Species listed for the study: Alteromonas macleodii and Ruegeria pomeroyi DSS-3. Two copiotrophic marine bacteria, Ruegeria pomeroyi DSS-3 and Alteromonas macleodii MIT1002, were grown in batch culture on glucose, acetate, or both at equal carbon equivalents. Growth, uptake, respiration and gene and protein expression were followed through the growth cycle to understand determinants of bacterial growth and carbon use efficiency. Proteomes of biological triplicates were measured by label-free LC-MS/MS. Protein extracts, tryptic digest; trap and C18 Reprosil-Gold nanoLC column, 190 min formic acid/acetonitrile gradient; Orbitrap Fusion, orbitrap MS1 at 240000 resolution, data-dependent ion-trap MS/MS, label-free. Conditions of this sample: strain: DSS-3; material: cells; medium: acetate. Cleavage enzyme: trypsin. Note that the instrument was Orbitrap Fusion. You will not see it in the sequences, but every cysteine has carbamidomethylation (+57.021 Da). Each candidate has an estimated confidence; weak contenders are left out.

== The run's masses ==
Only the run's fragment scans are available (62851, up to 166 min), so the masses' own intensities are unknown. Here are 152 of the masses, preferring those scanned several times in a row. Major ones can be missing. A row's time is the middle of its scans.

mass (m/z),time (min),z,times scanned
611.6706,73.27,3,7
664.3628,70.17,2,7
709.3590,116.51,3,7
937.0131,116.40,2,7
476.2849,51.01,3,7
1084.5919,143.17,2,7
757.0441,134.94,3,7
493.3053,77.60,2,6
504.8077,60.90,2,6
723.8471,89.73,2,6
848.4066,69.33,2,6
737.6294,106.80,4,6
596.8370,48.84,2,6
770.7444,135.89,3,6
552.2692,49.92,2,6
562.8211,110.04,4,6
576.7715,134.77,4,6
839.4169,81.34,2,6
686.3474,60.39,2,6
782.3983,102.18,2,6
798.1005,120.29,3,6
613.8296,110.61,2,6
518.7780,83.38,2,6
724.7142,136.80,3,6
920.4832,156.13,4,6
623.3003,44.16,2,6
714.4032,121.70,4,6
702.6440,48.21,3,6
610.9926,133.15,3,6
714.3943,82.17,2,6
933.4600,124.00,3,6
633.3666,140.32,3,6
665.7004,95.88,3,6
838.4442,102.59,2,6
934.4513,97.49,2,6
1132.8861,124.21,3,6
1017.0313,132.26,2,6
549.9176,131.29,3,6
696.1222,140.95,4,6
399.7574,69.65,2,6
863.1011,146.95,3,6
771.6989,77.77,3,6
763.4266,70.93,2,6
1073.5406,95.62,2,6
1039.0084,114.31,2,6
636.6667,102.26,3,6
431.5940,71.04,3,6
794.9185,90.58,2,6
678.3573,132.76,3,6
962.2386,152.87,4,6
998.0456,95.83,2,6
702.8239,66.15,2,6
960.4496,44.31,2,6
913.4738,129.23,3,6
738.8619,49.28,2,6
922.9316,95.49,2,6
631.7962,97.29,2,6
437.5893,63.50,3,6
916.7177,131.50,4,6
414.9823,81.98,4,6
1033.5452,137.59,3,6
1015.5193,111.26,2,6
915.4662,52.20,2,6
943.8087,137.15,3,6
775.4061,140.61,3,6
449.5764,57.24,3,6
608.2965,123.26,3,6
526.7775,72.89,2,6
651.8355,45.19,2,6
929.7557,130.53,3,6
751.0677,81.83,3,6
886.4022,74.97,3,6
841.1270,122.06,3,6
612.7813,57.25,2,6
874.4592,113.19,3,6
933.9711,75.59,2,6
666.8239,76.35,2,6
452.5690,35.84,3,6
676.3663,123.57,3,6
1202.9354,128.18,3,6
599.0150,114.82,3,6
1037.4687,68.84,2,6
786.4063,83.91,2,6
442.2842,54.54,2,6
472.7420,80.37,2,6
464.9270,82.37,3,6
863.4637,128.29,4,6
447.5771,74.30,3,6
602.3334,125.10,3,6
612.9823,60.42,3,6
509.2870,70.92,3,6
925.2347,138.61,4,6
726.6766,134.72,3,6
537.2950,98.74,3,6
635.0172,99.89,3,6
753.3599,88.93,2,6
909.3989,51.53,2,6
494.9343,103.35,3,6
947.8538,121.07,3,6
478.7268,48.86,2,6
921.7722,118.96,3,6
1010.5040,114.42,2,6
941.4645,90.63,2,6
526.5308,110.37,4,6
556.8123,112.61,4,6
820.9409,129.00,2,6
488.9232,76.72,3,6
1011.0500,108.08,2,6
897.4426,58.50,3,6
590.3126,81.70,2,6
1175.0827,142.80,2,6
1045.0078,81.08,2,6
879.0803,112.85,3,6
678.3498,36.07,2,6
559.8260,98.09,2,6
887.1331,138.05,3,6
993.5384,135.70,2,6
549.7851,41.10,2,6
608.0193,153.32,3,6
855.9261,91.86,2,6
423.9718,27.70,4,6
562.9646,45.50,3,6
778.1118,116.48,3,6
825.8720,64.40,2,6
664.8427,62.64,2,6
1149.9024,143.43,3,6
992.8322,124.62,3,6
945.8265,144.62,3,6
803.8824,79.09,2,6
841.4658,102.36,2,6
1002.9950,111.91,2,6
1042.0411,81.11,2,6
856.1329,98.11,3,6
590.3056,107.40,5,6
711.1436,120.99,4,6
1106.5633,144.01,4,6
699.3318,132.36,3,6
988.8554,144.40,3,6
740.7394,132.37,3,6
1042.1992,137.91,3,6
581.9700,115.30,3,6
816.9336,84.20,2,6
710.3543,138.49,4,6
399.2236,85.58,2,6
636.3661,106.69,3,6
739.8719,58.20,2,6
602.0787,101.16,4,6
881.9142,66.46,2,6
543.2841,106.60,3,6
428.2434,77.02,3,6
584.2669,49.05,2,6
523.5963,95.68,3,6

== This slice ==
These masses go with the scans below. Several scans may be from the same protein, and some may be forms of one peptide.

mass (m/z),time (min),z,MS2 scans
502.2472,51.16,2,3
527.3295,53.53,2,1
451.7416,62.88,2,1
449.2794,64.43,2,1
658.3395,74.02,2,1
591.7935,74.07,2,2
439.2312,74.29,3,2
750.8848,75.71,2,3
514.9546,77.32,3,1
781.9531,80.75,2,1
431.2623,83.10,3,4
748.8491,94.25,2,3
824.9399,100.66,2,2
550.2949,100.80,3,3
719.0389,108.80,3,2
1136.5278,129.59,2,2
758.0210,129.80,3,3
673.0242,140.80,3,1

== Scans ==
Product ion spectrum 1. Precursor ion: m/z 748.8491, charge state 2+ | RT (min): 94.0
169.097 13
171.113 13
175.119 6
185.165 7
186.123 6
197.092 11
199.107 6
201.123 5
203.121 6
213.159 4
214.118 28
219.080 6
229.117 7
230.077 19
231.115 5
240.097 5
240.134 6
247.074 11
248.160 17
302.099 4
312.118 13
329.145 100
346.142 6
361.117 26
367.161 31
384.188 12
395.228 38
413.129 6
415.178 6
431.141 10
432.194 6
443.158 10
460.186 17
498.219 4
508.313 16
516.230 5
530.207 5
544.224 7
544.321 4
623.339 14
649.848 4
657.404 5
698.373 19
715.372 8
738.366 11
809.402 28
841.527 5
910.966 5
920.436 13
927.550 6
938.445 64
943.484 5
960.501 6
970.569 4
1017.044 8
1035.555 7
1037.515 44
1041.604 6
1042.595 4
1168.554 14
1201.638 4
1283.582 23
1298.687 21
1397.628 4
Top hit: VNDMVEADDIFTK (0.99)
Source protein: DNA gyrase subunit B (gyrB, Q5LWU8)
Peak annotations:
169.097 13 ?
171.113 13 ?
175.119 6 ?
185.165 7 ?
186.123 6 a2+
197.092 11 b2-NH3+
199.107 6 ?
201.123 5 int(VE-CO)
203.121 6 int(MV-CO)
213.159 4 ?
214.118 28 b2+
219.080 6 int(DM-CO)
229.117 7 int(VE)
230.077 19 int(ND)
231.115 5 int(MV)
240.097 5 ?
240.134 6 ?
247.074 11 int(DM)
248.160 17 y2+
302.099 4 int(ADD)
312.118 13 b3-NH3+
329.145 100 b3+
346.142 6 int(DMV)
361.117 26 int(NDM)
367.161 31 ?
384.188 12 ?
395.228 38 y3+
413.129 6 ?
415.178 6 ?
431.141 10 int(EADD)
432.194 6 a4+
443.158 10 b4-NH3+
460.186 17 b4+
498.219 4 ?
508.313 16 y4+
516.230 5 ?
530.207 5 ?
544.224 7 ?
544.321 4 ?
623.339 14 y5+
649.848 4 ?
657.404 5 ?
698.373 19 ?
715.372 8 ?
738.366 11 y6+
809.402 28 y7+
841.527 5 ?
910.966 5 ?
920.436 13 y8-H2O+
927.550 6 ?
938.445 64 y8+
943.484 5 ?
960.501 6 ?
970.569 4 ?
1017.044 8 ?
1035.555 7 ?
1037.515 44 y9+
1041.604 6 ?
1042.595 4 ?
1168.554 14 y10+
1201.638 4 ?
1283.582 23 y11+
1298.687 21 ?
1397.628 4 y12+

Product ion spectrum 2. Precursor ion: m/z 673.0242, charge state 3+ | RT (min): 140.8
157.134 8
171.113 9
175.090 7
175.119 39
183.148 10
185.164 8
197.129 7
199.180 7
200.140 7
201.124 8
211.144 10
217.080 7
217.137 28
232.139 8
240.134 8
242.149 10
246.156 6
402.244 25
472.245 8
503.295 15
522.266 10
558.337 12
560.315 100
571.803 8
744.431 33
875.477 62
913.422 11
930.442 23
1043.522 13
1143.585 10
Top hit: MLGSQEIGNLVMALGTGIGR (0.90)
Source protein: DNA gyrase subunit B (gyrB, Q5LWU8)
Peak annotations:
157.134 8 ?
171.113 9 int(LG)
175.090 7 ?
175.119 39 y1+
183.148 10 ?
185.164 8 ?
197.129 7 ?
199.180 7 ?
200.140 7 ?
201.124 8 ?
211.144 10 ?
217.080 7 ?
217.137 28 a2+
232.139 8 y2+
240.134 8 ?
242.149 10 int(ALG)
246.156 6 ?
402.244 25 y4+
472.245 8 ?
503.295 15 y5+
522.266 10 ?
558.337 12 ?
560.315 100 y6+
571.803 8 ?
744.431 33 y8+
875.477 62 y9+
913.422 11 b9-NH3+
930.442 23 b9+
1043.522 13 b10+
1143.585 10 ?

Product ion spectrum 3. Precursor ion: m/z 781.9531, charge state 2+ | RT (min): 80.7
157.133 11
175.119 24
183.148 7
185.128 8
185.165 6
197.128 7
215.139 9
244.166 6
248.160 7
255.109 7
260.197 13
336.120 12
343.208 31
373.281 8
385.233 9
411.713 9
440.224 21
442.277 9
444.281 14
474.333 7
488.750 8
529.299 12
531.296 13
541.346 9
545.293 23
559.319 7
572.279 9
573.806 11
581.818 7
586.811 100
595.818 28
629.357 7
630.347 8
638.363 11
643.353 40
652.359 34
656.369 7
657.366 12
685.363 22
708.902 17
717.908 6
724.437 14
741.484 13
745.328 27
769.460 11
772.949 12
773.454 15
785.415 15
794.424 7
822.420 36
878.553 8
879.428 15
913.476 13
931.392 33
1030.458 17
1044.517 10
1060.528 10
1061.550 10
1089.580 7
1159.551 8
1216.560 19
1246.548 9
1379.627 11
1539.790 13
Top hit: DRTQAIHGPLTLLK (0.99)
Source protein: DNA gyrase subunit B (gyrB, Q5LWU8)
Peak annotations:
157.133 11 ?
175.119 24 ?
183.148 7 ?
185.128 8 ?
185.165 6 ?
197.128 7 int(LT-H2O)
215.139 9 int(LT)
244.166 6 ?
248.160 7 ?
255.109 7 b2-NH3+
260.197 13 y2+
336.120 12 ?
343.208 31 ?
373.281 8 y3+
385.233 9 ?
411.713 9 b7++
440.224 21 b8++
442.277 9 ?
444.281 14 ?
474.333 7 y4+
488.750 8 b9++
529.299 12 ?
531.296 13 ?
541.346 9 ?
545.293 23 b10++
559.319 7 ?
572.279 9 b5+
573.806 11 ?
581.818 7 ?
586.811 100 b11-H2O++
595.818 28 b11++
629.357 7 ?
630.347 8 ?
638.363 11 ?
643.353 40 b12-H2O++
652.359 34 b12++
656.369 7 ?
657.366 12 a6+
685.363 22 b6+
708.902 17 b13++
717.908 6 ?
724.437 14 y13++
741.484 13 y7+
745.328 27 ?
769.460 11 ?
772.949 12 parent-H2O++
773.454 15 parent-H2O++ isotope
785.415 15 ?
794.424 7 a7+
822.420 36 b7+
878.553 8 y8+
879.428 15 ?
913.476 13 ?
931.392 33 ?
1030.458 17 ?
1044.517 10 ?
1060.528 10 ?
1061.550 10 ?
1089.580 7 b10+
1159.551 8 ?
1216.560 19 ?
1246.548 9 ?
1379.627 11 ?
1539.790 13 ?
Probably mixed in: ALYGDMQEDVVPAR (2+), giving y1+ 175.119, b2+ 185.128, y3+ 343.208, y4+ 442.277, y5+ 541.346, y6+ 656.369, y7+ 785.415, y8+ 913.476, y9+ 1044.517, y11+ 1216.560, y12+ 1379.627

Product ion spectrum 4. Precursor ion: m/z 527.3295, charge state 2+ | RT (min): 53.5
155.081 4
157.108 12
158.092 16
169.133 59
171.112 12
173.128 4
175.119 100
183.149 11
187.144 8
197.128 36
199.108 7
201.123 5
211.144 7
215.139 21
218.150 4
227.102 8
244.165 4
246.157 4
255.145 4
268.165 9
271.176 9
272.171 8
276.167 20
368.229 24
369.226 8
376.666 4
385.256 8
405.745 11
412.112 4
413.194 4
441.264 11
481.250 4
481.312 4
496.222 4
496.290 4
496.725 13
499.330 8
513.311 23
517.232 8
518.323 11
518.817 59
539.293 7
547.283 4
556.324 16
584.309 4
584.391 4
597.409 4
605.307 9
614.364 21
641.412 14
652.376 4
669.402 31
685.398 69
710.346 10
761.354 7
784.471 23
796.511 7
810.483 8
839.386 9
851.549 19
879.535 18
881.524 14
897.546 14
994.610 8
Top hit: RTQAVLPLR (0.99)
Source protein: DNA gyrase subunit B (gyrB, Q5LWU8)
Peak annotations:
155.081 4 ?
157.108 12 y1-H2O+
158.092 16 y1-NH3+
169.133 59 ?
171.112 12 ?
173.128 4 ?
175.119 100 y1+
183.149 11 ?
187.144 8 ?
197.128 36 ?
199.108 7 ?
201.123 5 ?
211.144 7 ?
215.139 21 ?
218.150 4 ?
227.102 8 ?
244.165 4 ?
246.157 4 ?
255.145 4 ?
268.165 9 ?
271.176 9 y2-NH3+
272.171 8 ?
276.167 20 ?
368.229 24 y3-NH3+
369.226 8 ?
376.666 4 ?
385.256 8 y3+
405.745 11 ?
412.112 4 ?
413.194 4 ?
441.264 11 ?
481.250 4 ?
481.312 4 y4-NH3+
496.222 4 ?
496.290 4 ?
496.725 13 ?
499.330 8 ?
513.311 23 ?
517.232 8 ?
518.323 11 parent-H2O++
518.817 59 parent-NH3++
539.293 7 b5-NH3+
547.283 4 ?
556.324 16 b5+
584.309 4 ?
584.391 4 ?
597.409 4 y5+
605.307 9 ?
614.364 21 ?
641.412 14 a6+
652.376 4 b6-NH3+
669.402 31 b6+
685.398 69 ?
710.346 10 ?
761.354 7 ?
784.471 23 ?
796.511 7 y7+
810.483 8 ?
839.386 9 ?
851.549 19 a8+
879.535 18 b8+
881.524 14 ?
897.546 14 y8+
994.610 8 ?
Probably mixed in: ATPVATPLQR (2+), giving y4+ 513.311, y5+ 614.364, y6+ 685.398, y7+ 784.471, y8+ 881.524

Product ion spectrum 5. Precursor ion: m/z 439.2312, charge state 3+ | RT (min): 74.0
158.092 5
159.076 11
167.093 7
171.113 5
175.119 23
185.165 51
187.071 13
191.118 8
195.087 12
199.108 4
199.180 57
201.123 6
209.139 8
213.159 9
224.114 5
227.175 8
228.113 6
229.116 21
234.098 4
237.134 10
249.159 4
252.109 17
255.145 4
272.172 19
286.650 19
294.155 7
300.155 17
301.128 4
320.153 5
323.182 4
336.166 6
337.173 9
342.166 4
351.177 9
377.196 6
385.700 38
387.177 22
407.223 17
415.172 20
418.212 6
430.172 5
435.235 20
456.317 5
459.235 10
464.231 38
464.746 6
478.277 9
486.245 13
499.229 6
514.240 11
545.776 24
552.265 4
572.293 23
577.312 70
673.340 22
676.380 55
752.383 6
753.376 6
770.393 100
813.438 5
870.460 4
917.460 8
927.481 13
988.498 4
Top hit: VLDAFPTHYPR (0.99)
Source protein: DNA gyrase subunit B (gyrB, Q5LWU8)
Peak annotations:
158.092 5 y1-NH3+
159.076 11 int(DA-CO)
167.093 7 ?
171.113 5 int(PT-CO)
175.119 23 y1+
185.165 51 a2+
187.071 13 int(DA)
191.118 8 ?
195.087 12 ?
199.108 4 int(PT)
199.180 57 ?
201.123 6 int(LD-CO)
209.139 8 ?
213.159 9 b2+
224.114 5 ?
227.175 8 ?
228.113 6 ?
229.116 21 int(LD)
234.098 4 ?
237.134 10 ?
249.159 4 ?
252.109 17 ?
255.145 4 y2-NH3+
272.172 19 y2+
286.650 19 y4++
294.155 7 ?
300.155 17 int(LDA)
301.128 4 int(HY)
320.153 5 ?
323.182 4 ?
336.166 6 int(PTH)
337.173 9 y5++
342.166 4 ?
351.177 9 ?
377.196 6 ?
385.700 38 y6++
387.177 22 ?
407.223 17 ?
415.172 20 ?
418.212 6 y3-NH3+
430.172 5 ?
435.235 20 y3+
456.317 5 ?
459.235 10 y7++
464.231 38 ?
464.746 6 ?
478.277 9 ?
486.245 13 ?
499.229 6 int(PTHY)
514.240 11 ?
545.776 24 ?
552.265 4 y9++
572.293 23 y4+
577.312 70 ?
673.340 22 y5+
676.380 55 ?
752.383 6 y6-H2O+
753.376 6 ?
770.393 100 y6+
813.438 5 ?
870.460 4 ?
917.460 8 y7+
927.481 13 ?
988.498 4 y8+
Probably mixed in: LIYGGHVISMAR (3+), giving b2+ 227.175, y3+ 377.196, y4+ 464.231, y5+ 577.312, y6+ 676.380, y7+ 813.438, y8+ 870.460, y9+ 927.481

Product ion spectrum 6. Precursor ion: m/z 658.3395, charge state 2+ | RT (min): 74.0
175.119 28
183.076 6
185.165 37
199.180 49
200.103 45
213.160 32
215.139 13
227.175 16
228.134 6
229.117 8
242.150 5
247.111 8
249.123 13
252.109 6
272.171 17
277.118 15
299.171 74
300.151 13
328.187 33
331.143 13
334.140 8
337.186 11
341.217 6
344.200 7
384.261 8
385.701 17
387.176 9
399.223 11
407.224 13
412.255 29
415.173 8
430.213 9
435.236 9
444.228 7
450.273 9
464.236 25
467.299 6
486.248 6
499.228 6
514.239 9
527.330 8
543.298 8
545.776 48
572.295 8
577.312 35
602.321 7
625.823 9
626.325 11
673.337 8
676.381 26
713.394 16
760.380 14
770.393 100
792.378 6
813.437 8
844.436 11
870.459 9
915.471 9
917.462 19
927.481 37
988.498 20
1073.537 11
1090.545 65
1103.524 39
Same neutral mass as scan 5, in a different charge state and at about the same time. Recurring here: that scan's y2+, y3+, y4+, y5+, y6+, y6++, y7+ and y8+.
Top hit: VLDAFPTHYPR (0.90)
Source protein: DNA gyrase subunit B (gyrB, Q5LWU8)
Peak annotations:
175.119 28 y1+
183.076 6 ?
185.165 37 a2+
199.180 49 ?
200.103 45 ?
213.160 32 b2+
215.139 13 ?
227.175 16 ?
228.134 6 ?
229.117 8 ?
242.150 5 ?
247.111 8 ?
249.123 13 ?
252.109 6 ?
272.171 17 y2+
277.118 15 ?
299.171 74 ?
300.151 13 ?
328.187 33 b3+
331.143 13 ?
334.140 8 int(DAF)
337.186 11 ?
341.217 6 ?
344.200 7 ?
384.261 8 ?
385.701 17 y6++
387.176 9 ?
399.223 11 b4+
407.224 13 ?
412.255 29 ?
415.173 8 ?
430.213 9 ?
435.236 9 y3+
444.228 7 ?
450.273 9 ?
464.236 25 ?
467.299 6 ?
486.248 6 ?
499.228 6 int(PTHY)
514.239 9 ?
527.330 8 ?
543.298 8 ?
545.776 48 ?
572.295 8 y4+
577.312 35 ?
602.321 7 ?
625.823 9 ?
626.325 11 ?
673.337 8 y5+
676.381 26 ?
713.394 16 ?
760.380 14 ?
770.393 100 y6+
792.378 6 ?
813.437 8 ?
844.436 11 ?
870.459 9 ?
915.471 9 ?
917.462 19 y7+
927.481 37 ?
988.498 20 y8+
1073.537 11 ?
1090.545 65 ?
1103.524 39 y9+

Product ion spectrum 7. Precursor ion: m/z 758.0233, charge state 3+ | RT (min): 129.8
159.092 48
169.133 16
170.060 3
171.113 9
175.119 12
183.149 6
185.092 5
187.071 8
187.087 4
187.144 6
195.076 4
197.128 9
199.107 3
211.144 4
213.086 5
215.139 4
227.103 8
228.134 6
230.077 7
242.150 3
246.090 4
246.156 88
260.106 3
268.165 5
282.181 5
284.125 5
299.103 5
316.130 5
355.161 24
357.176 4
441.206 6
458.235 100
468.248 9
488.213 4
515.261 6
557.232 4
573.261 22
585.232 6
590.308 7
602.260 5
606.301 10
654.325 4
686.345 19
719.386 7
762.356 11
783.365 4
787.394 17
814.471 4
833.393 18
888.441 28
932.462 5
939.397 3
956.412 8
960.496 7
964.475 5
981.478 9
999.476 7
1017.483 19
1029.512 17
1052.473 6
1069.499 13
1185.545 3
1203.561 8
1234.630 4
Top hit: GLGEMNPEQLWETTLDPDAR (0.99)
Source protein: DNA gyrase subunit B (gyrB, Q5LWU8)
Peak annotations:
159.092 48 immonium W
169.133 16 ?
170.060 3 ?
171.113 9 b2+
175.119 12 y1+
183.149 6 ?
185.092 5 int(DP-CO)
187.071 8 int(GE)
187.087 4 ?
187.144 6 int(TL-CO)
195.076 4 ?
197.128 9 int(TL-H2O)
199.107 3 int(PE-CO)
211.144 4 ?
213.086 5 int(DP)
215.139 4 int(TL)
227.103 8 int(PE)
228.134 6 b3+
230.077 7 ?
242.150 3 int(QL)
246.090 4 int(MN)
246.156 88 y2+
260.106 3 ?
268.165 5 ?
282.181 5 ?
284.125 5 int(PDA)
299.103 5 ?
316.130 5 int(WE)
355.161 24 int(PEQ)
357.176 4 b4+
441.206 6 y4-NH3+
458.235 100 y4+
468.248 9 int(PEQL)
488.213 4 b5+
515.261 6 ?
557.232 4 ?
573.261 22 y5+
585.232 6 b6-NH3+
590.308 7 ?
602.260 5 b6+
606.301 10 ?
654.325 4 int(PEQLW)
686.345 19 y6+
719.386 7 ?
762.356 11 ?
783.365 4 int(PEQLWE)
787.394 17 y7+
814.471 4 ?
833.393 18 ?
888.441 28 y8+
932.462 5 ?
939.397 3 ?
956.412 8 b9+
960.496 7 ?
964.475 5 ?
981.478 9 ?
999.476 7 y9-H2O+
1017.483 19 y9+
1029.512 17 ?
1052.473 6 b10-NH3+
1069.499 13 b10+
1185.545 3 y10-H2O+
1203.561 8 y10+
1234.630 4 ?

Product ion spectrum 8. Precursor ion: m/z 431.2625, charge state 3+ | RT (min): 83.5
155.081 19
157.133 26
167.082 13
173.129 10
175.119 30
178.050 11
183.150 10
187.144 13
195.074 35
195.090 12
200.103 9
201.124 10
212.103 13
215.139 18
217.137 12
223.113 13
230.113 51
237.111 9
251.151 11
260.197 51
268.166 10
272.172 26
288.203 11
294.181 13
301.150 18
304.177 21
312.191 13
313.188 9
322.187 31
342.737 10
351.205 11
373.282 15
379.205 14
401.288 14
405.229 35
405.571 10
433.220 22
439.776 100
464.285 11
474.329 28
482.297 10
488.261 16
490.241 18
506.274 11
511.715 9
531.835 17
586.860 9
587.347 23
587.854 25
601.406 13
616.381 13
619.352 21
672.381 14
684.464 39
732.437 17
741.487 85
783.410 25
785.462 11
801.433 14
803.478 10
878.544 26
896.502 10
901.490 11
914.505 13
Against scan 3, the neutral mass is about 271.13 Da lighter. The peaks in common include that scan's y2+, y3+, y4+, y7+ and y8+. Moved by the same mass: scan 3's b5+ to 301.150 (b3+ here).
Top hit: TQAIHGPLTLLK (0.99)
Source protein: DNA gyrase subunit B (gyrB, Q5LWU8)
Peak annotations:
155.081 19 int(GP)
157.133 26 ?
167.082 13 ?
173.129 10 ?
175.119 30 ?
178.050 11 ?
183.150 10 ?
187.144 13 y3++
195.074 35 ?
195.090 12 ?
200.103 9 int(QA)
201.124 10 ?
212.103 13 b2-H2O+
215.139 18 int(LT)
217.137 12 ?
223.113 13 ?
230.113 51 b2+
237.111 9 ?
251.151 11 int(IH)
260.197 51 y2+
268.166 10 int(GPL)
272.172 26 ?
288.203 11 ?
294.181 13 int(PLT-H2O)
301.150 18 b3+
304.177 21 ?
312.191 13 int(PLT)
313.188 9 int(QAI)
322.187 31 int(AIH)
342.737 10 y6++
351.205 11 ?
373.282 15 y3+
379.205 14 ?
401.288 14 ?
405.229 35 ?
405.571 10 ?
433.220 22 ?
439.776 100 y8++
464.285 11 ?
474.329 28 y4+
482.297 10 ?
488.261 16 ?
490.241 18 ?
506.274 11 ?
511.715 9 ?
531.835 17 y10++
586.860 9 y11-H2O++
587.347 23 y11-NH3++
587.854 25 ?
601.406 13 ?
616.381 13 ?
619.352 21 ?
672.381 14 ?
684.464 39 y6+
732.437 17 ?
741.487 85 y7+
783.410 25 ?
785.462 11 ?
801.433 14 ?
803.478 10 ?
878.544 26 y8+
896.502 10 ?
901.490 11 b9-H2O+
914.505 13 ?

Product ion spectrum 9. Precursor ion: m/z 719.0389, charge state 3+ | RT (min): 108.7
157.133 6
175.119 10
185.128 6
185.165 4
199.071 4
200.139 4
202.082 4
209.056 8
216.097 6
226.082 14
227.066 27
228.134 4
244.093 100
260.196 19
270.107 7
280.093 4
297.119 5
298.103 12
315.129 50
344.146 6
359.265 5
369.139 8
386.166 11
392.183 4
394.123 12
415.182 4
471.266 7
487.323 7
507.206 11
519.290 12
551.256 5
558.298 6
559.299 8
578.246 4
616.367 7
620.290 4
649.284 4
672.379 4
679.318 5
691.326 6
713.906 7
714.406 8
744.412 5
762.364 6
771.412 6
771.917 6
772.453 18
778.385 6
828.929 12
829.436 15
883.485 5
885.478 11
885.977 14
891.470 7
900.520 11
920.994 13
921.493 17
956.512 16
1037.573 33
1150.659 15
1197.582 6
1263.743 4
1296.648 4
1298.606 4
Top hit: DQAALDDYLIHQGVEGAVLK (0.99)
Source protein: DNA gyrase subunit B (gyrB, Q5LWU8)
Peak annotations:
157.133 6 int(AL-CO)
175.119 10 ?
185.128 6 int(AL)
185.165 4 ?
199.071 4 ?
200.139 4 ?
202.082 4 ?
209.056 8 ?
216.097 6 a2+
226.082 14 b2-H2O+
227.066 27 b2-NH3+
228.134 4 int(GAV)
244.093 100 b2+
260.196 19 y2+
270.107 7 ?
280.093 4 ?
297.119 5 b3-H2O+
298.103 12 b3-NH3+
315.129 50 b3+
344.146 6 int(LDD)
359.265 5 y3+
369.139 8 b4-NH3+
386.166 11 b4+
392.183 4 int(DYL)
394.123 12 int(DDY)
415.182 4 int(ALDD)
471.266 7 ?
487.323 7 y5+
507.206 11 int(LDDY)
519.290 12 y10++
551.256 5 ?
558.298 6 ?
559.299 8 ?
578.246 4 ?
616.367 7 y6+
620.290 4 ?
649.284 4 ?
672.379 4 ?
679.318 5 ?
691.326 6 ?
713.906 7 y13++
714.406 8 y13++ isotope
744.412 5 ?
762.364 6 ?
771.412 6 y14++
771.917 6 y14++ isotope
772.453 18 y8+
778.385 6 ?
828.929 12 y15++
829.436 15 y15++ isotope
883.485 5 y9-NH3+
885.478 11 y16++
885.977 14 y16++ isotope
891.470 7 ?
900.520 11 y9+
920.994 13 y17++
921.493 17 y17++ isotope
956.512 16 y18++
1037.573 33 y10+
1150.659 15 y11+
1197.582 6 ?
1263.743 4 y12+
1296.648 4 ?
1298.606 4 ?

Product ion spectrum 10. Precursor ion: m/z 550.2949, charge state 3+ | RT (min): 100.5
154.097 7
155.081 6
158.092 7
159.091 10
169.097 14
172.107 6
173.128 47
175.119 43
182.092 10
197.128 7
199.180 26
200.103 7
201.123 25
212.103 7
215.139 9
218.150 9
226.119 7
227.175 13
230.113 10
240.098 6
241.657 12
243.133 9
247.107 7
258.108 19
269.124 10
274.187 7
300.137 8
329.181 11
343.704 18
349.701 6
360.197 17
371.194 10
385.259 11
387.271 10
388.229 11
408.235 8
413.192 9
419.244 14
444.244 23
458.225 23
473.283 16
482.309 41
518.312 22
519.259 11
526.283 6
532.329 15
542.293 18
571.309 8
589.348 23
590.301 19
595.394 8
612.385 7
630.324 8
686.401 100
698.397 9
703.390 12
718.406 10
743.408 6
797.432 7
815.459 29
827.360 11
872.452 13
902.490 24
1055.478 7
Top hit: SLQEIYTQPAMLVR (0.99)
Source protein: DNA gyrase subunit B (gyrB, Q5LWU8)
Peak annotations:
154.097 7 ?
155.081 6 ?
158.092 7 y1-NH3+
159.091 10 ?
169.097 14 ?
172.107 6 ?
173.128 47 a2+
175.119 43 y1+
182.092 10 ?
197.128 7 ?
199.180 26 ?
200.103 7 ?
201.123 25 b2+
212.103 7 ?
215.139 9 ?
218.150 9 ?
226.119 7 ?
227.175 13 ?
230.113 10 ?
240.098 6 ?
241.657 12 ?
243.133 9 ?
247.107 7 ?
258.108 19 ?
269.124 10 ?
274.187 7 y2+
300.137 8 int(PAM)
329.181 11 b3+
343.704 18 y6++
349.701 6 ?
360.197 17 ?
371.194 10 int(LQE)
385.259 11 ?
387.271 10 y3+
388.229 11 ?
408.235 8 ?
413.192 9 ?
419.244 14 ?
444.244 23 ?
458.225 23 b4+
473.283 16 ?
482.309 41 ?
518.312 22 y4+
519.259 11 ?
526.283 6 ?
532.329 15 ?
542.293 18 ?
571.309 8 b5+
589.348 23 y5+
590.301 19 ?
595.394 8 ?
612.385 7 ?
630.324 8 ?
686.401 100 y6+
698.397 9 ?
703.390 12 ?
718.406 10 ?
743.408 6 ?
797.432 7 y7-NH3+
815.459 29 ?
827.360 11 ?
872.452 13 ?
902.490 24 ?
1055.478 7 ?
Probably mixed in: FQHLADDLDLPPLR (3+), giving b3+ 413.192, y4+ 482.309, y5+ 595.394, b9+ 1055.478

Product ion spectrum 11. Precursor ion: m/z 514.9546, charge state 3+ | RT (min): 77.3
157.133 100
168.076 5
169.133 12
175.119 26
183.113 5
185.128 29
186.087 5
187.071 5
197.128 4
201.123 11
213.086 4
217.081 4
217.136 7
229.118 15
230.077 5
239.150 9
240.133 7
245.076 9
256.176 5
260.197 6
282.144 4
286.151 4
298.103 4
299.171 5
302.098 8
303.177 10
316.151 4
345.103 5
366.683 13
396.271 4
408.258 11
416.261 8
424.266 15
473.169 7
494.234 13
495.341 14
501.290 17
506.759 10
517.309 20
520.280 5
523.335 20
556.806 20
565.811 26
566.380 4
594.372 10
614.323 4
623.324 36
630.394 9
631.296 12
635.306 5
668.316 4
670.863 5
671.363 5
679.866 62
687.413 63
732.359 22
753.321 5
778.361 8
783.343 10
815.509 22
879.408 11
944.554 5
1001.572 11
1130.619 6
Top hit: AILDEGEKGLTLQR (0.99)
Source protein: DNA gyrase subunit B (gyrB, Q5LWU8)
Peak annotations:
157.133 100 a2+
168.076 5 ?
169.133 12 ?
175.119 26 y1+
183.113 5 ?
185.128 29 b2+
186.087 5 ?
187.071 5 int(EG)
197.128 4 ?
201.123 11 int(LD-CO)
213.086 4 ?
217.081 4 int(DE-CO)
217.136 7 ?
229.118 15 int(LD)
230.077 5 ?
239.150 9 ?
240.133 7 ?
245.076 9 int(DE)
256.176 5 ?
260.197 6 ?
282.144 4 ?
286.151 4 y2-NH3+
298.103 4 ?
299.171 5 ?
302.098 8 int(DEG)
303.177 10 y2+
316.151 4 ?
345.103 5 ?
366.683 13 ?
396.271 4 ?
408.258 11 y7++
416.261 8 y3+
424.266 15 ?
473.169 7 ?
494.234 13 ?
495.341 14 ?
501.290 17 y9++
506.759 10 ?
517.309 20 y4+
520.280 5 ?
523.335 20 ?
556.806 20 y10-H2O++
565.811 26 y10++
566.380 4 ?
594.372 10 ?
614.323 4 y11-H2O++
623.324 36 y11++
630.394 9 y5+
631.296 12 ?
635.306 5 ?
668.316 4 ?
670.863 5 y12-H2O++
671.363 5 y12-H2O++ isotope
679.866 62 y12++
687.413 63 y6+
732.359 22 ?
753.321 5 ?
778.361 8 ?
783.343 10 ?
815.509 22 y7+
879.408 11 ?
944.554 5 y8+
1001.572 11 y9+
1130.619 6 y10+

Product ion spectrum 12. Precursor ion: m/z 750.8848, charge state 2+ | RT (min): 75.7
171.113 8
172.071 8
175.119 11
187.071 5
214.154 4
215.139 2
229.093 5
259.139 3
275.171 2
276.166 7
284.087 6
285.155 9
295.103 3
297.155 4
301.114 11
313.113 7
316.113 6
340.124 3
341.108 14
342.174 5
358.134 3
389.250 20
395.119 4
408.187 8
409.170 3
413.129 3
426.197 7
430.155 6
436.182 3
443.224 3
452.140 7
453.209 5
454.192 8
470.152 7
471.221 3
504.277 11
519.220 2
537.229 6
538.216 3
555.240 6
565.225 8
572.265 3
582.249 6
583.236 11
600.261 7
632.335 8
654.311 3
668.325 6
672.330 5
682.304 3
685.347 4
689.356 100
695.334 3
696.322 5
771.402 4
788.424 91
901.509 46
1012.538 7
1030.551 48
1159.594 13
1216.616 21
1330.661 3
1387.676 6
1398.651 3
Top hit: LGNGEEIVGQDLTR (0.99)
Source protein: DNA gyrase subunit B (gyrB, Q5LWU8)
Peak annotations:
171.113 8 b2+
172.071 8 int(GN)
175.119 11 y1+
187.071 5 int(GE)
214.154 4 ?
215.139 2 int(LT)
229.093 5 int(GNG)
259.139 3 y2-NH3+
275.171 2 ?
276.166 7 y2+
284.087 6 ?
285.155 9 b3+
295.103 3 ?
297.155 4 ?
301.114 11 int(NGE)
313.113 7 ?
316.113 6 int(GEE)
340.124 3 ?
341.108 14 ?
342.174 5 b4+
358.134 3 int(GNGE)
389.250 20 y3+
395.119 4 ?
408.187 8 ?
409.170 3 ?
413.129 3 ?
426.197 7 ?
430.155 6 int(NGEE)
436.182 3 ?
443.224 3 a5+
452.140 7 ?
453.209 5 b5-H2O+
454.192 8 b5-NH3+
470.152 7 ?
471.221 3 b5+
504.277 11 y4+
519.220 2 ?
537.229 6 ?
538.216 3 ?
555.240 6 ?
565.225 8 ?
572.265 3 a6+
582.249 6 b6-H2O+
583.236 11 b6-NH3+
600.261 7 b6+
632.335 8 y5+
654.311 3 ?
668.325 6 ?
672.330 5 y6-NH3+
682.304 3 ?
685.347 4 ?
689.356 100 y6+
695.334 3 b7-H2O+
696.322 5 b7-NH3+
771.402 4 y7-NH3+
788.424 91 y7+
901.509 46 y8+
1012.538 7 y9-H2O+
1030.551 48 y9+
1159.594 13 y10+
1216.616 21 y11+
1330.661 3 y12+
1387.676 6 y13+
1398.651 3 ?

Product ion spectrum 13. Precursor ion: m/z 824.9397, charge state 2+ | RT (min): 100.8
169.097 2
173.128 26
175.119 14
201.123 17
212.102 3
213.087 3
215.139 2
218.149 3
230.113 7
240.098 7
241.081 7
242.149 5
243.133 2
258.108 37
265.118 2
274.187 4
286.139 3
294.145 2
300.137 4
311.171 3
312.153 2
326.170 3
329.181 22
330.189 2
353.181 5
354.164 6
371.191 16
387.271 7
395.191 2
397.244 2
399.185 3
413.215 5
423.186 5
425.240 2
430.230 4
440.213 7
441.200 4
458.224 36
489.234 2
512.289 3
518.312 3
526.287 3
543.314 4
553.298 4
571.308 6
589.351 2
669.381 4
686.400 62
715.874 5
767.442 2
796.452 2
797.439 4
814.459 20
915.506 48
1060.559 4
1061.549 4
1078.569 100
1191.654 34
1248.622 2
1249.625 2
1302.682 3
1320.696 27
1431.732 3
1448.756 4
Same neutral mass as scan 10, at another charge and at about the same time. Recurring here: scan 10's b4+, b5+, y1+, y2+, y3+, y4+, y5+ and y6+.
Top hit: SLQEIYTQPAMLVR (0.99)
Source protein: DNA gyrase subunit B (gyrB, Q5LWU8)
Peak annotations:
169.097 2 int(PA)
173.128 26 a2+
175.119 14 y1+
201.123 17 b2+
212.102 3 int(TQ-H2O)
213.087 3 ?
215.139 2 int(EI-CO)
218.149 3 ?
230.113 7 int(TQ)
240.098 7 int(QE-H2O)
241.081 7 ?
242.149 5 int(LQ)
243.133 2 int(EI)
258.108 37 int(QE)
265.118 2 int(YT)
274.187 4 y2+
286.139 3 ?
294.145 2 ?
300.137 4 int(PAM)
311.171 3 b3-H2O+
312.153 2 b3-NH3+
326.170 3 ?
329.181 22 b3+
330.189 2 ?
353.181 5 int(LQE-H2O)
354.164 6 ?
371.191 16 int(LQE)
387.271 7 y3+
395.191 2 ?
397.244 2 ?
399.185 3 ?
413.215 5 ?
423.186 5 ?
425.240 2 ?
430.230 4 a4+
440.213 7 b4-H2O+
441.200 4 b4-NH3+
458.224 36 b4+
489.234 2 ?
512.289 3 int(PAMLV)
518.312 3 y4+
526.287 3 ?
543.314 4 a5+
553.298 4 b5-H2O+
571.308 6 b5+
589.351 2 y5+
669.381 4 y6-NH3+
686.400 62 y6+
715.874 5 y12-H2O++
767.442 2 ?
796.452 2 ?
797.439 4 y7-NH3+
814.459 20 y7+
915.506 48 y8+
1060.559 4 y9-H2O+
1061.549 4 y9-NH3+
1078.569 100 y9+
1191.654 34 y10+
1248.622 2 ?
1249.625 2 ?
1302.682 3 y11-H2O+
1320.696 27 y11+
1431.732 3 y12-NH3+
1448.756 4 y12+

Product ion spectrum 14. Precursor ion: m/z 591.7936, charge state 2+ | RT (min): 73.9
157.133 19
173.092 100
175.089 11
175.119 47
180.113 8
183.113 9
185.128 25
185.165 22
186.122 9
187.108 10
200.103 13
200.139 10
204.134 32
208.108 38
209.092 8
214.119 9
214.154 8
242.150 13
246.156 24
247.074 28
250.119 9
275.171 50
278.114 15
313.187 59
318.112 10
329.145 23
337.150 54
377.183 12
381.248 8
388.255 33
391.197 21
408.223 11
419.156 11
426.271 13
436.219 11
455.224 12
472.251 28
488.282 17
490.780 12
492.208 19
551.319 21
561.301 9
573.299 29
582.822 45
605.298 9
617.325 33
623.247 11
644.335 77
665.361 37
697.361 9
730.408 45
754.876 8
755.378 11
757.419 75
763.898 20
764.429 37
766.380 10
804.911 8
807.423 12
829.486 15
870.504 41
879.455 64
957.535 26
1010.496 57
Top hit: TAMDVNYLAGK (0.99)
Source protein: DNA gyrase subunit B (gyrB, Q5LWU8)
Peak annotations:
157.133 19 ?
173.092 100 b2+
175.089 11 ?
175.119 47 ?
180.113 8 ?
183.113 9 ?
185.128 25 ?
185.165 22 ?
186.122 9 y2-H2O+
187.108 10 y2-NH3+
200.103 13 ?
200.139 10 ?
204.134 32 y2+
208.108 38 ?
209.092 8 ?
214.119 9 ?
214.154 8 ?
242.150 13 int(LAG)
246.156 24 ?
247.074 28 ?
250.119 9 ?
275.171 50 y3+
278.114 15 ?
313.187 59 ?
318.112 10 int(AMD)
329.145 23 int(DVN)
337.150 54 ?
377.183 12 int(VNY)
381.248 8 ?
388.255 33 y4+
391.197 21 int(NYL)
408.223 11 ?
419.156 11 b4+
426.271 13 ?
436.219 11 ?
455.224 12 ?
472.251 28 ?
488.282 17 ?
490.780 12 ?
492.208 19 int(DVNY)
551.319 21 y5+
561.301 9 ?
573.299 29 ?
582.822 45 ?
605.298 9 ?
617.325 33 ?
623.247 11 ?
644.335 77 ?
665.361 37 y6+
697.361 9 ?
730.408 45 ?
754.876 8 ?
755.378 11 ?
757.419 75 ?
763.898 20 ?
764.429 37 y7+
766.380 10 ?
804.911 8 ?
807.423 12 ?
829.486 15 ?
870.504 41 ?
879.455 64 y8+
957.535 26 ?
1010.496 57 y9+
Probably mixed in: LAQLLATPEAR (2+), giving y1+ 175.119, b2+ 185.128, y2+ 246.156, b3+ 313.187, b4+ 426.271, y4+ 472.251, y5+ 573.299, y6+ 644.335, y7+ 757.419, y8+ 870.504

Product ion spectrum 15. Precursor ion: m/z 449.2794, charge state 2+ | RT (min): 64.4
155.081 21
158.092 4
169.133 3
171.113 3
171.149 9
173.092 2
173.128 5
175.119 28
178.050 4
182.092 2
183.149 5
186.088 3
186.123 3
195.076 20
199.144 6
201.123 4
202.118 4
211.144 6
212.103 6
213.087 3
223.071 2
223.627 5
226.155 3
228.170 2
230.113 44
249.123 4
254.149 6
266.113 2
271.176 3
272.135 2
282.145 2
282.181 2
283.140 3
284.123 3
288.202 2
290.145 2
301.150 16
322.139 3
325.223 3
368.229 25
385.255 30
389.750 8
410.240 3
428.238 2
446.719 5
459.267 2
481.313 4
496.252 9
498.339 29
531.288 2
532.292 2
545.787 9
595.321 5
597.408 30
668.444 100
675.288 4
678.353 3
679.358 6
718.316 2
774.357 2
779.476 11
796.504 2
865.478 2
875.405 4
Compared with scan 4, this peptide measures about 156.10 Da lighter. Recurring here: that scan's y1+, y3+, y5+ and y7+.
Top hit: TQAVLPLR (0.99)
Source protein: DNA gyrase subunit B (gyrB, Q5LWU8)
Peak annotations:
155.081 21 ?
158.092 4 y1-NH3+
169.133 3 ?
171.113 3 int(AV)
171.149 9 ?
173.092 2 ?
173.128 5 ?
175.119 28 y1+
178.050 4 ?
182.092 2 ?
183.149 5 int(LP-CO)
186.088 3 ?
186.123 3 ?
195.076 20 ?
199.144 6 ?
201.123 4 ?
202.118 4 a2+
211.144 6 int(LP)
212.103 6 b2-H2O+
213.087 3 b2-NH3+
223.071 2 ?
223.627 5 ?
226.155 3 ?
228.170 2 ?
230.113 44 b2+
249.123 4 ?
254.149 6 ?
266.113 2 ?
271.176 3 y2-NH3+
272.135 2 ?
282.145 2 ?
282.181 2 ?
283.140 3 b3-H2O+
284.123 3 b3-NH3+
288.202 2 y2+
290.145 2 ?
301.150 16 b3+
322.139 3 ?
325.223 3 ?
368.229 25 y3-NH3+
385.255 30 y3+
389.750 8 ?
410.240 3 ?
428.238 2 ?
446.719 5 ?
459.267 2 ?
481.313 4 y4-NH3+
496.252 9 ?
498.339 29 y4+
531.288 2 ?
532.292 2 ?
545.787 9 ?
595.321 5 ?
597.408 30 y5+
668.444 100 y6+
675.288 4 ?
678.353 3 ?
679.358 6 ?
718.316 2 ?
774.357 2 ?
779.476 11 y7-NH3+
796.504 2 y7+
865.478 2 ?
875.405 4 ?

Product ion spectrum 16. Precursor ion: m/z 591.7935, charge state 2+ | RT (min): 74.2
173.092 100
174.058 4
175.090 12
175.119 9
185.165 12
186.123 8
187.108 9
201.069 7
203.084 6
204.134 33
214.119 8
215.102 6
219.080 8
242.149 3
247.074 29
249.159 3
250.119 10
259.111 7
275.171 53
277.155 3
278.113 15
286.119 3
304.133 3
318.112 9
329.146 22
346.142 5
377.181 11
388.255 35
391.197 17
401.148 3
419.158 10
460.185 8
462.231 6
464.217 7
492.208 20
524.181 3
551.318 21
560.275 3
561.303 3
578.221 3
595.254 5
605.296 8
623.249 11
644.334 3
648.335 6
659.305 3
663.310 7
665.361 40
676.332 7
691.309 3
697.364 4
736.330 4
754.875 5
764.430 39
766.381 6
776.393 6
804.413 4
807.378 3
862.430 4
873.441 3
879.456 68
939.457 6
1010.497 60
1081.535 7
Same precursor as scan 14 and at about the same time. The peaks in common include scan 14's y2+, y3+, y4+, y5+, y6+, y7+, y8+ and y9+.
Top hit: TAMDVNYLAGK (0.99)
Source protein: DNA gyrase subunit B (gyrB, Q5LWU8)
Peak annotations:
173.092 100 b2+
174.058 4 ?
175.090 12 int(AM-CO)
175.119 9 ?
185.165 12 ?
186.123 8 y2-H2O+
187.108 9 y2-NH3+
201.069 7 ?
203.084 6 int(AM)
204.134 33 y2+
214.119 8 int(VN)
215.102 6 int(DV)
219.080 8 int(MD-CO)
242.149 3 int(LAG)
247.074 29 int(MD)
249.159 3 int(YL-CO)
250.119 10 int(NY-CO)
259.111 7 ?
275.171 53 y3+
277.155 3 int(YL)
278.113 15 int(NY)
286.119 3 b3-H2O+
304.133 3 b3+
318.112 9 int(AMD)
329.146 22 int(DVN)
346.142 5 int(MDV)
377.181 11 int(VNY)
388.255 35 y4+
391.197 17 int(NYL)
401.148 3 b4-H2O+
419.158 10 b4+
460.185 8 int(MDVN)
462.231 6 int(NYLA)
464.217 7 ?
492.208 20 int(DVNY)
524.181 3 ?
551.318 21 y5+
560.275 3 ?
561.303 3 ?
578.221 3 ?
595.254 5 ?
605.296 8 ?
623.249 11 ?
644.334 3 ?
648.335 6 y6-NH3+
659.305 3 ?
663.310 7 ?
665.361 40 y6+
676.332 7 ?
691.309 3 ?
697.364 4 ?
736.330 4 ?
754.875 5 ?
764.430 39 y7+
766.381 6 ?
776.393 6 ?
804.413 4 ?
807.378 3 ?
862.430 4 y8-NH3+
873.441 3 ?
879.456 68 y8+
939.457 6 ?
1010.497 60 y9+
1081.535 7 y10+

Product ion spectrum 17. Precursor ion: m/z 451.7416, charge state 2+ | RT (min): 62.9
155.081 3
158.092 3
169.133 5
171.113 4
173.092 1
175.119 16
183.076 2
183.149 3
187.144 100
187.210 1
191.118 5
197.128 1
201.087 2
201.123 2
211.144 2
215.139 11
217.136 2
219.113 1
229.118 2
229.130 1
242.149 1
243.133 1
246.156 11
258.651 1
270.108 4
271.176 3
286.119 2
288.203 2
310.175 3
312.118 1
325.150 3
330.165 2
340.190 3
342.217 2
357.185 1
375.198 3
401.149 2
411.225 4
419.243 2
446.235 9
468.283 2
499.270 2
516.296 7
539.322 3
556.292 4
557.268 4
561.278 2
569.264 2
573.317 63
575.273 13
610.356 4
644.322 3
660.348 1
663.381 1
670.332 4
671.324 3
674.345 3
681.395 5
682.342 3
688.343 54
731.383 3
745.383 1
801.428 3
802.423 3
Top hit: TLDGPMLR (0.99)
Source protein: DNA gyrase subunit B (gyrB, Q5LWU8)
Peak annotations:
155.081 3 int(GP)
158.092 3 y1-NH3+
169.133 5 ?
171.113 4 ?
173.092 1 ?
175.119 16 y1+
183.076 2 ?
183.149 3 ?
187.144 100 a2+
187.210 1 ?
191.118 5 ?
197.128 1 b2-H2O+
201.087 2 ?
201.123 2 int(LD-CO)
211.144 2 ?
215.139 11 b2+
217.136 2 ?
219.113 1 ?
229.118 2 int(LD)
229.130 1 ?
242.149 1 ?
243.133 1 ?
246.156 11 ?
258.651 1 y4++
270.108 4 int(DGP)
271.176 3 y2-NH3+
286.119 2 ?
288.203 2 y2+
310.175 3 ?
312.118 1 ?
325.150 3 ?
330.165 2 b3+
340.190 3 ?
342.217 2 ?
357.185 1 ?
375.198 3 ?
401.149 2 int(DGPM)
411.225 4 ?
419.243 2 y3+
446.235 9 ?
468.283 2 ?
499.270 2 y4-NH3+
516.296 7 y4+
539.322 3 ?
556.292 4 y5-NH3+
557.268 4 ?
561.278 2 ?
569.264 2 ?
573.317 63 y5+
575.273 13 ?
610.356 4 ?
644.322 3 ?
660.348 1 ?
663.381 1 ?
670.332 4 y6-H2O+
671.324 3 y6-NH3+
674.345 3 ?
681.395 5 ?
682.342 3 ?
688.343 54 y6+
731.383 3 ?
745.383 1 ?
801.428 3 y7+
802.423 3 ?
Probably mixed in: VAAVWEAR (2+), giving b2+ 171.113, b3+ 242.149, y2+ 246.156, y3+ 375.198, y4+ 561.278, y5+ 660.348, y6+ 731.383, y7+ 802.423

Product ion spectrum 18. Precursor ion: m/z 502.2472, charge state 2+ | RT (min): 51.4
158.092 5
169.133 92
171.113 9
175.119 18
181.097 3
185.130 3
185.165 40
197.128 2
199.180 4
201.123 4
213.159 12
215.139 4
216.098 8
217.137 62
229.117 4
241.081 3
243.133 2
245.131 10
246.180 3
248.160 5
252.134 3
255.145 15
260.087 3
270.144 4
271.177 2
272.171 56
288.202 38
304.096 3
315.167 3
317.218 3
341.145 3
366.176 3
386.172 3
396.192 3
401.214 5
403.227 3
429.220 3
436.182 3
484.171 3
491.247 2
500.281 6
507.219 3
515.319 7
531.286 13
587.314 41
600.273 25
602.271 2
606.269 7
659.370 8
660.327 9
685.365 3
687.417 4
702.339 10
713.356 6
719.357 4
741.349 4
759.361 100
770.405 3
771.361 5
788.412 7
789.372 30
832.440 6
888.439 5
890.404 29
Top hit: LMGDSVEPR (0.99)
Source protein: DNA gyrase subunit B (gyrB, Q5LWU8)
Peak annotations:
158.092 5 y1-NH3+
169.133 92 ?
171.113 9 ?
175.119 18 y1+
181.097 3 ?
185.130 3 ?
185.165 40 ?
197.128 2 ?
199.180 4 ?
201.123 4 int(VE-CO)
213.159 12 ?
215.139 4 ?
216.098 8 ?
217.137 62 a2+
229.117 4 int(VE)
241.081 3 ?
243.133 2 ?
245.131 10 b2+
246.180 3 ?
248.160 5 ?
252.134 3 ?
255.145 15 y2-NH3+
260.087 3 int(GDS)
270.144 4 ?
271.177 2 ?
272.171 56 y2+
288.202 38 ?
304.096 3 int(MGD)
315.167 3 ?
317.218 3 ?
341.145 3 ?
366.176 3 ?
386.172 3 ?
396.192 3 ?
401.214 5 y3+
403.227 3 ?
429.220 3 ?
436.182 3 ?
484.171 3 ?
491.247 2 ?
500.281 6 y4+
507.219 3 ?
515.319 7 ?
531.286 13 ?
587.314 41 y5+
600.273 25 ?
602.271 2 ?
606.269 7 ?
659.370 8 ?
660.327 9 ?
685.365 3 ?
687.417 4 ?
702.339 10 y6+
713.356 6 ?
719.357 4 ?
741.349 4 y7-H2O+
759.361 100 y7+
770.405 3 ?
771.361 5 ?
788.412 7 ?
789.372 30 ?
832.440 6 ?
888.439 5 ?
890.404 29 y8+
Probably mixed in: DRGGDVIEGSPTAVK (3+), giving y2+ 246.180, y3+ 317.218, y5+ 515.319, b6+ 600.273, y7+ 659.370, b7+ 713.356, y8+ 788.412

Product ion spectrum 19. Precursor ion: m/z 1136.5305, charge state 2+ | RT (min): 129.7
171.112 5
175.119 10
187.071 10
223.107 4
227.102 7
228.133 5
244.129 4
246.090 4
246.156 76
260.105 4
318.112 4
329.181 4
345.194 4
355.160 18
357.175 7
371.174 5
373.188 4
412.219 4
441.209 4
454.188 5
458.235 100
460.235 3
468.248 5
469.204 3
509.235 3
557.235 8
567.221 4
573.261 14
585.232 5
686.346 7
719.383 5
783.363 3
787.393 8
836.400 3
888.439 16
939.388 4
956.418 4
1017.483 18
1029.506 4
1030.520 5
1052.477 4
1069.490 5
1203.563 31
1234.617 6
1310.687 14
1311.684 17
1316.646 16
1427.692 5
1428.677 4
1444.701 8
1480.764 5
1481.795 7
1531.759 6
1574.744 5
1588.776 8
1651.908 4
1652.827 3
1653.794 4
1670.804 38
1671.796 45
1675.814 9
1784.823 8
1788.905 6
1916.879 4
The same neutral mass as scan 7, in a different charge state and at about the same time. Recurring here: that scan's y2+, y4+, y5+, y6+, y7+, y8+, y9+ and y10+.
Top hit: GLGEMNPEQLWETTLDPDAR (0.99)
Source protein: DNA gyrase subunit B (gyrB, Q5LWU8)
Peak annotations:
171.112 5 b2+
175.119 10 y1+
187.071 10 int(GE)
223.107 4 ?
227.102 7 int(PE)
228.133 5 b3+
244.129 4 ?
246.090 4 int(MN)
246.156 76 y2+
260.105 4 ?
318.112 4 int(GEM)
329.181 4 a4+
345.194 4 ?
355.160 18 int(PEQ)
357.175 7 b4+
371.174 5 ?
373.188 4 ?
412.219 4 ?
441.209 4 y4-NH3+
454.188 5 ?
458.235 100 y4+
460.235 3 ?
468.248 5 int(PEQL)
469.204 3 int(NPEQ)
509.235 3 ?
557.235 8 ?
567.221 4 ?
573.261 14 y5+
585.232 5 b6-NH3+
686.346 7 y6+
719.383 5 ?
783.363 3 int(PEQLWE)
787.393 8 y7+
836.400 3 ?
888.439 16 y8+
939.388 4 b9-NH3+
956.418 4 b9+
1017.483 18 y9+
1029.506 4 ?
1030.520 5 ?
1052.477 4 b10-NH3+
1069.490 5 b10+
1203.563 31 y10+
1234.617 6 ?
1310.687 14 ?
1311.684 17 ?
1316.646 16 y11+
1427.692 5 ?
1428.677 4 ?
1444.701 8 y12+
1480.764 5 ?
1481.795 7 ?
1531.759 6 ?
1574.744 5 ?
1588.776 8 ?
1651.908 4 ?
1652.827 3 ?
1653.794 4 ?
1670.804 38 y14+
1671.796 45 y14+ isotope
1675.814 9 ?
1784.823 8 ?
1788.905 6 ?
1916.879 4 ?

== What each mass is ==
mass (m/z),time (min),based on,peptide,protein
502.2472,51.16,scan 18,LMGDSVEPR,gyrB
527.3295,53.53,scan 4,RTQAVLPLR,gyrB
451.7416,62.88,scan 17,TLDGPMLR,gyrB
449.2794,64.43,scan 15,TQAVLPLR,gyrB
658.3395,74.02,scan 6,VLDAFPTHYPR,gyrB
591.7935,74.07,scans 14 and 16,TAMDVNYLAGK,gyrB
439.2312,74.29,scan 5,VLDAFPTHYPR,gyrB
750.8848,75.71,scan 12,LGNGEEIVGQDLTR,gyrB
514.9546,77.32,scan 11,AILDEGEKGLTLQR,gyrB
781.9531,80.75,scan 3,DRTQAIHGPLTLLK,gyrB
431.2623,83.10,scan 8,TQAIHGPLTLLK,gyrB
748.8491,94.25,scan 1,VNDMVEADDIFTK,gyrB
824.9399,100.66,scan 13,SLQEIYTQPAMLVR,gyrB
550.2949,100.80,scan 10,SLQEIYTQPAMLVR,gyrB
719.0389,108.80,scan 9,DQAALDDYLIHQGVEGAVLK,gyrB
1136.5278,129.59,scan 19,GLGEMNPEQLWETTLDPDAR,gyrB
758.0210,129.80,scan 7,GLGEMNPEQLWETTLDPDAR,gyrB
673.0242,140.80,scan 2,MLGSQEIGNLVMALGTGIGR,gyrB

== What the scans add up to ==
- Scans 1, 2, 3, 4, 5, 6, 7, 8, 9, 10, 11, 12, 13, 14, 15, 16, 17, 18 and 19: 15 peptides of DNA gyrase subunit B (gyrB, Q5LWU8). These scans cover residues 404-414, 447-455, 469-488, 556-589, 600-610, 677-684, 697-710, 712-739, 742-761 and 768-789 of its 805 residues.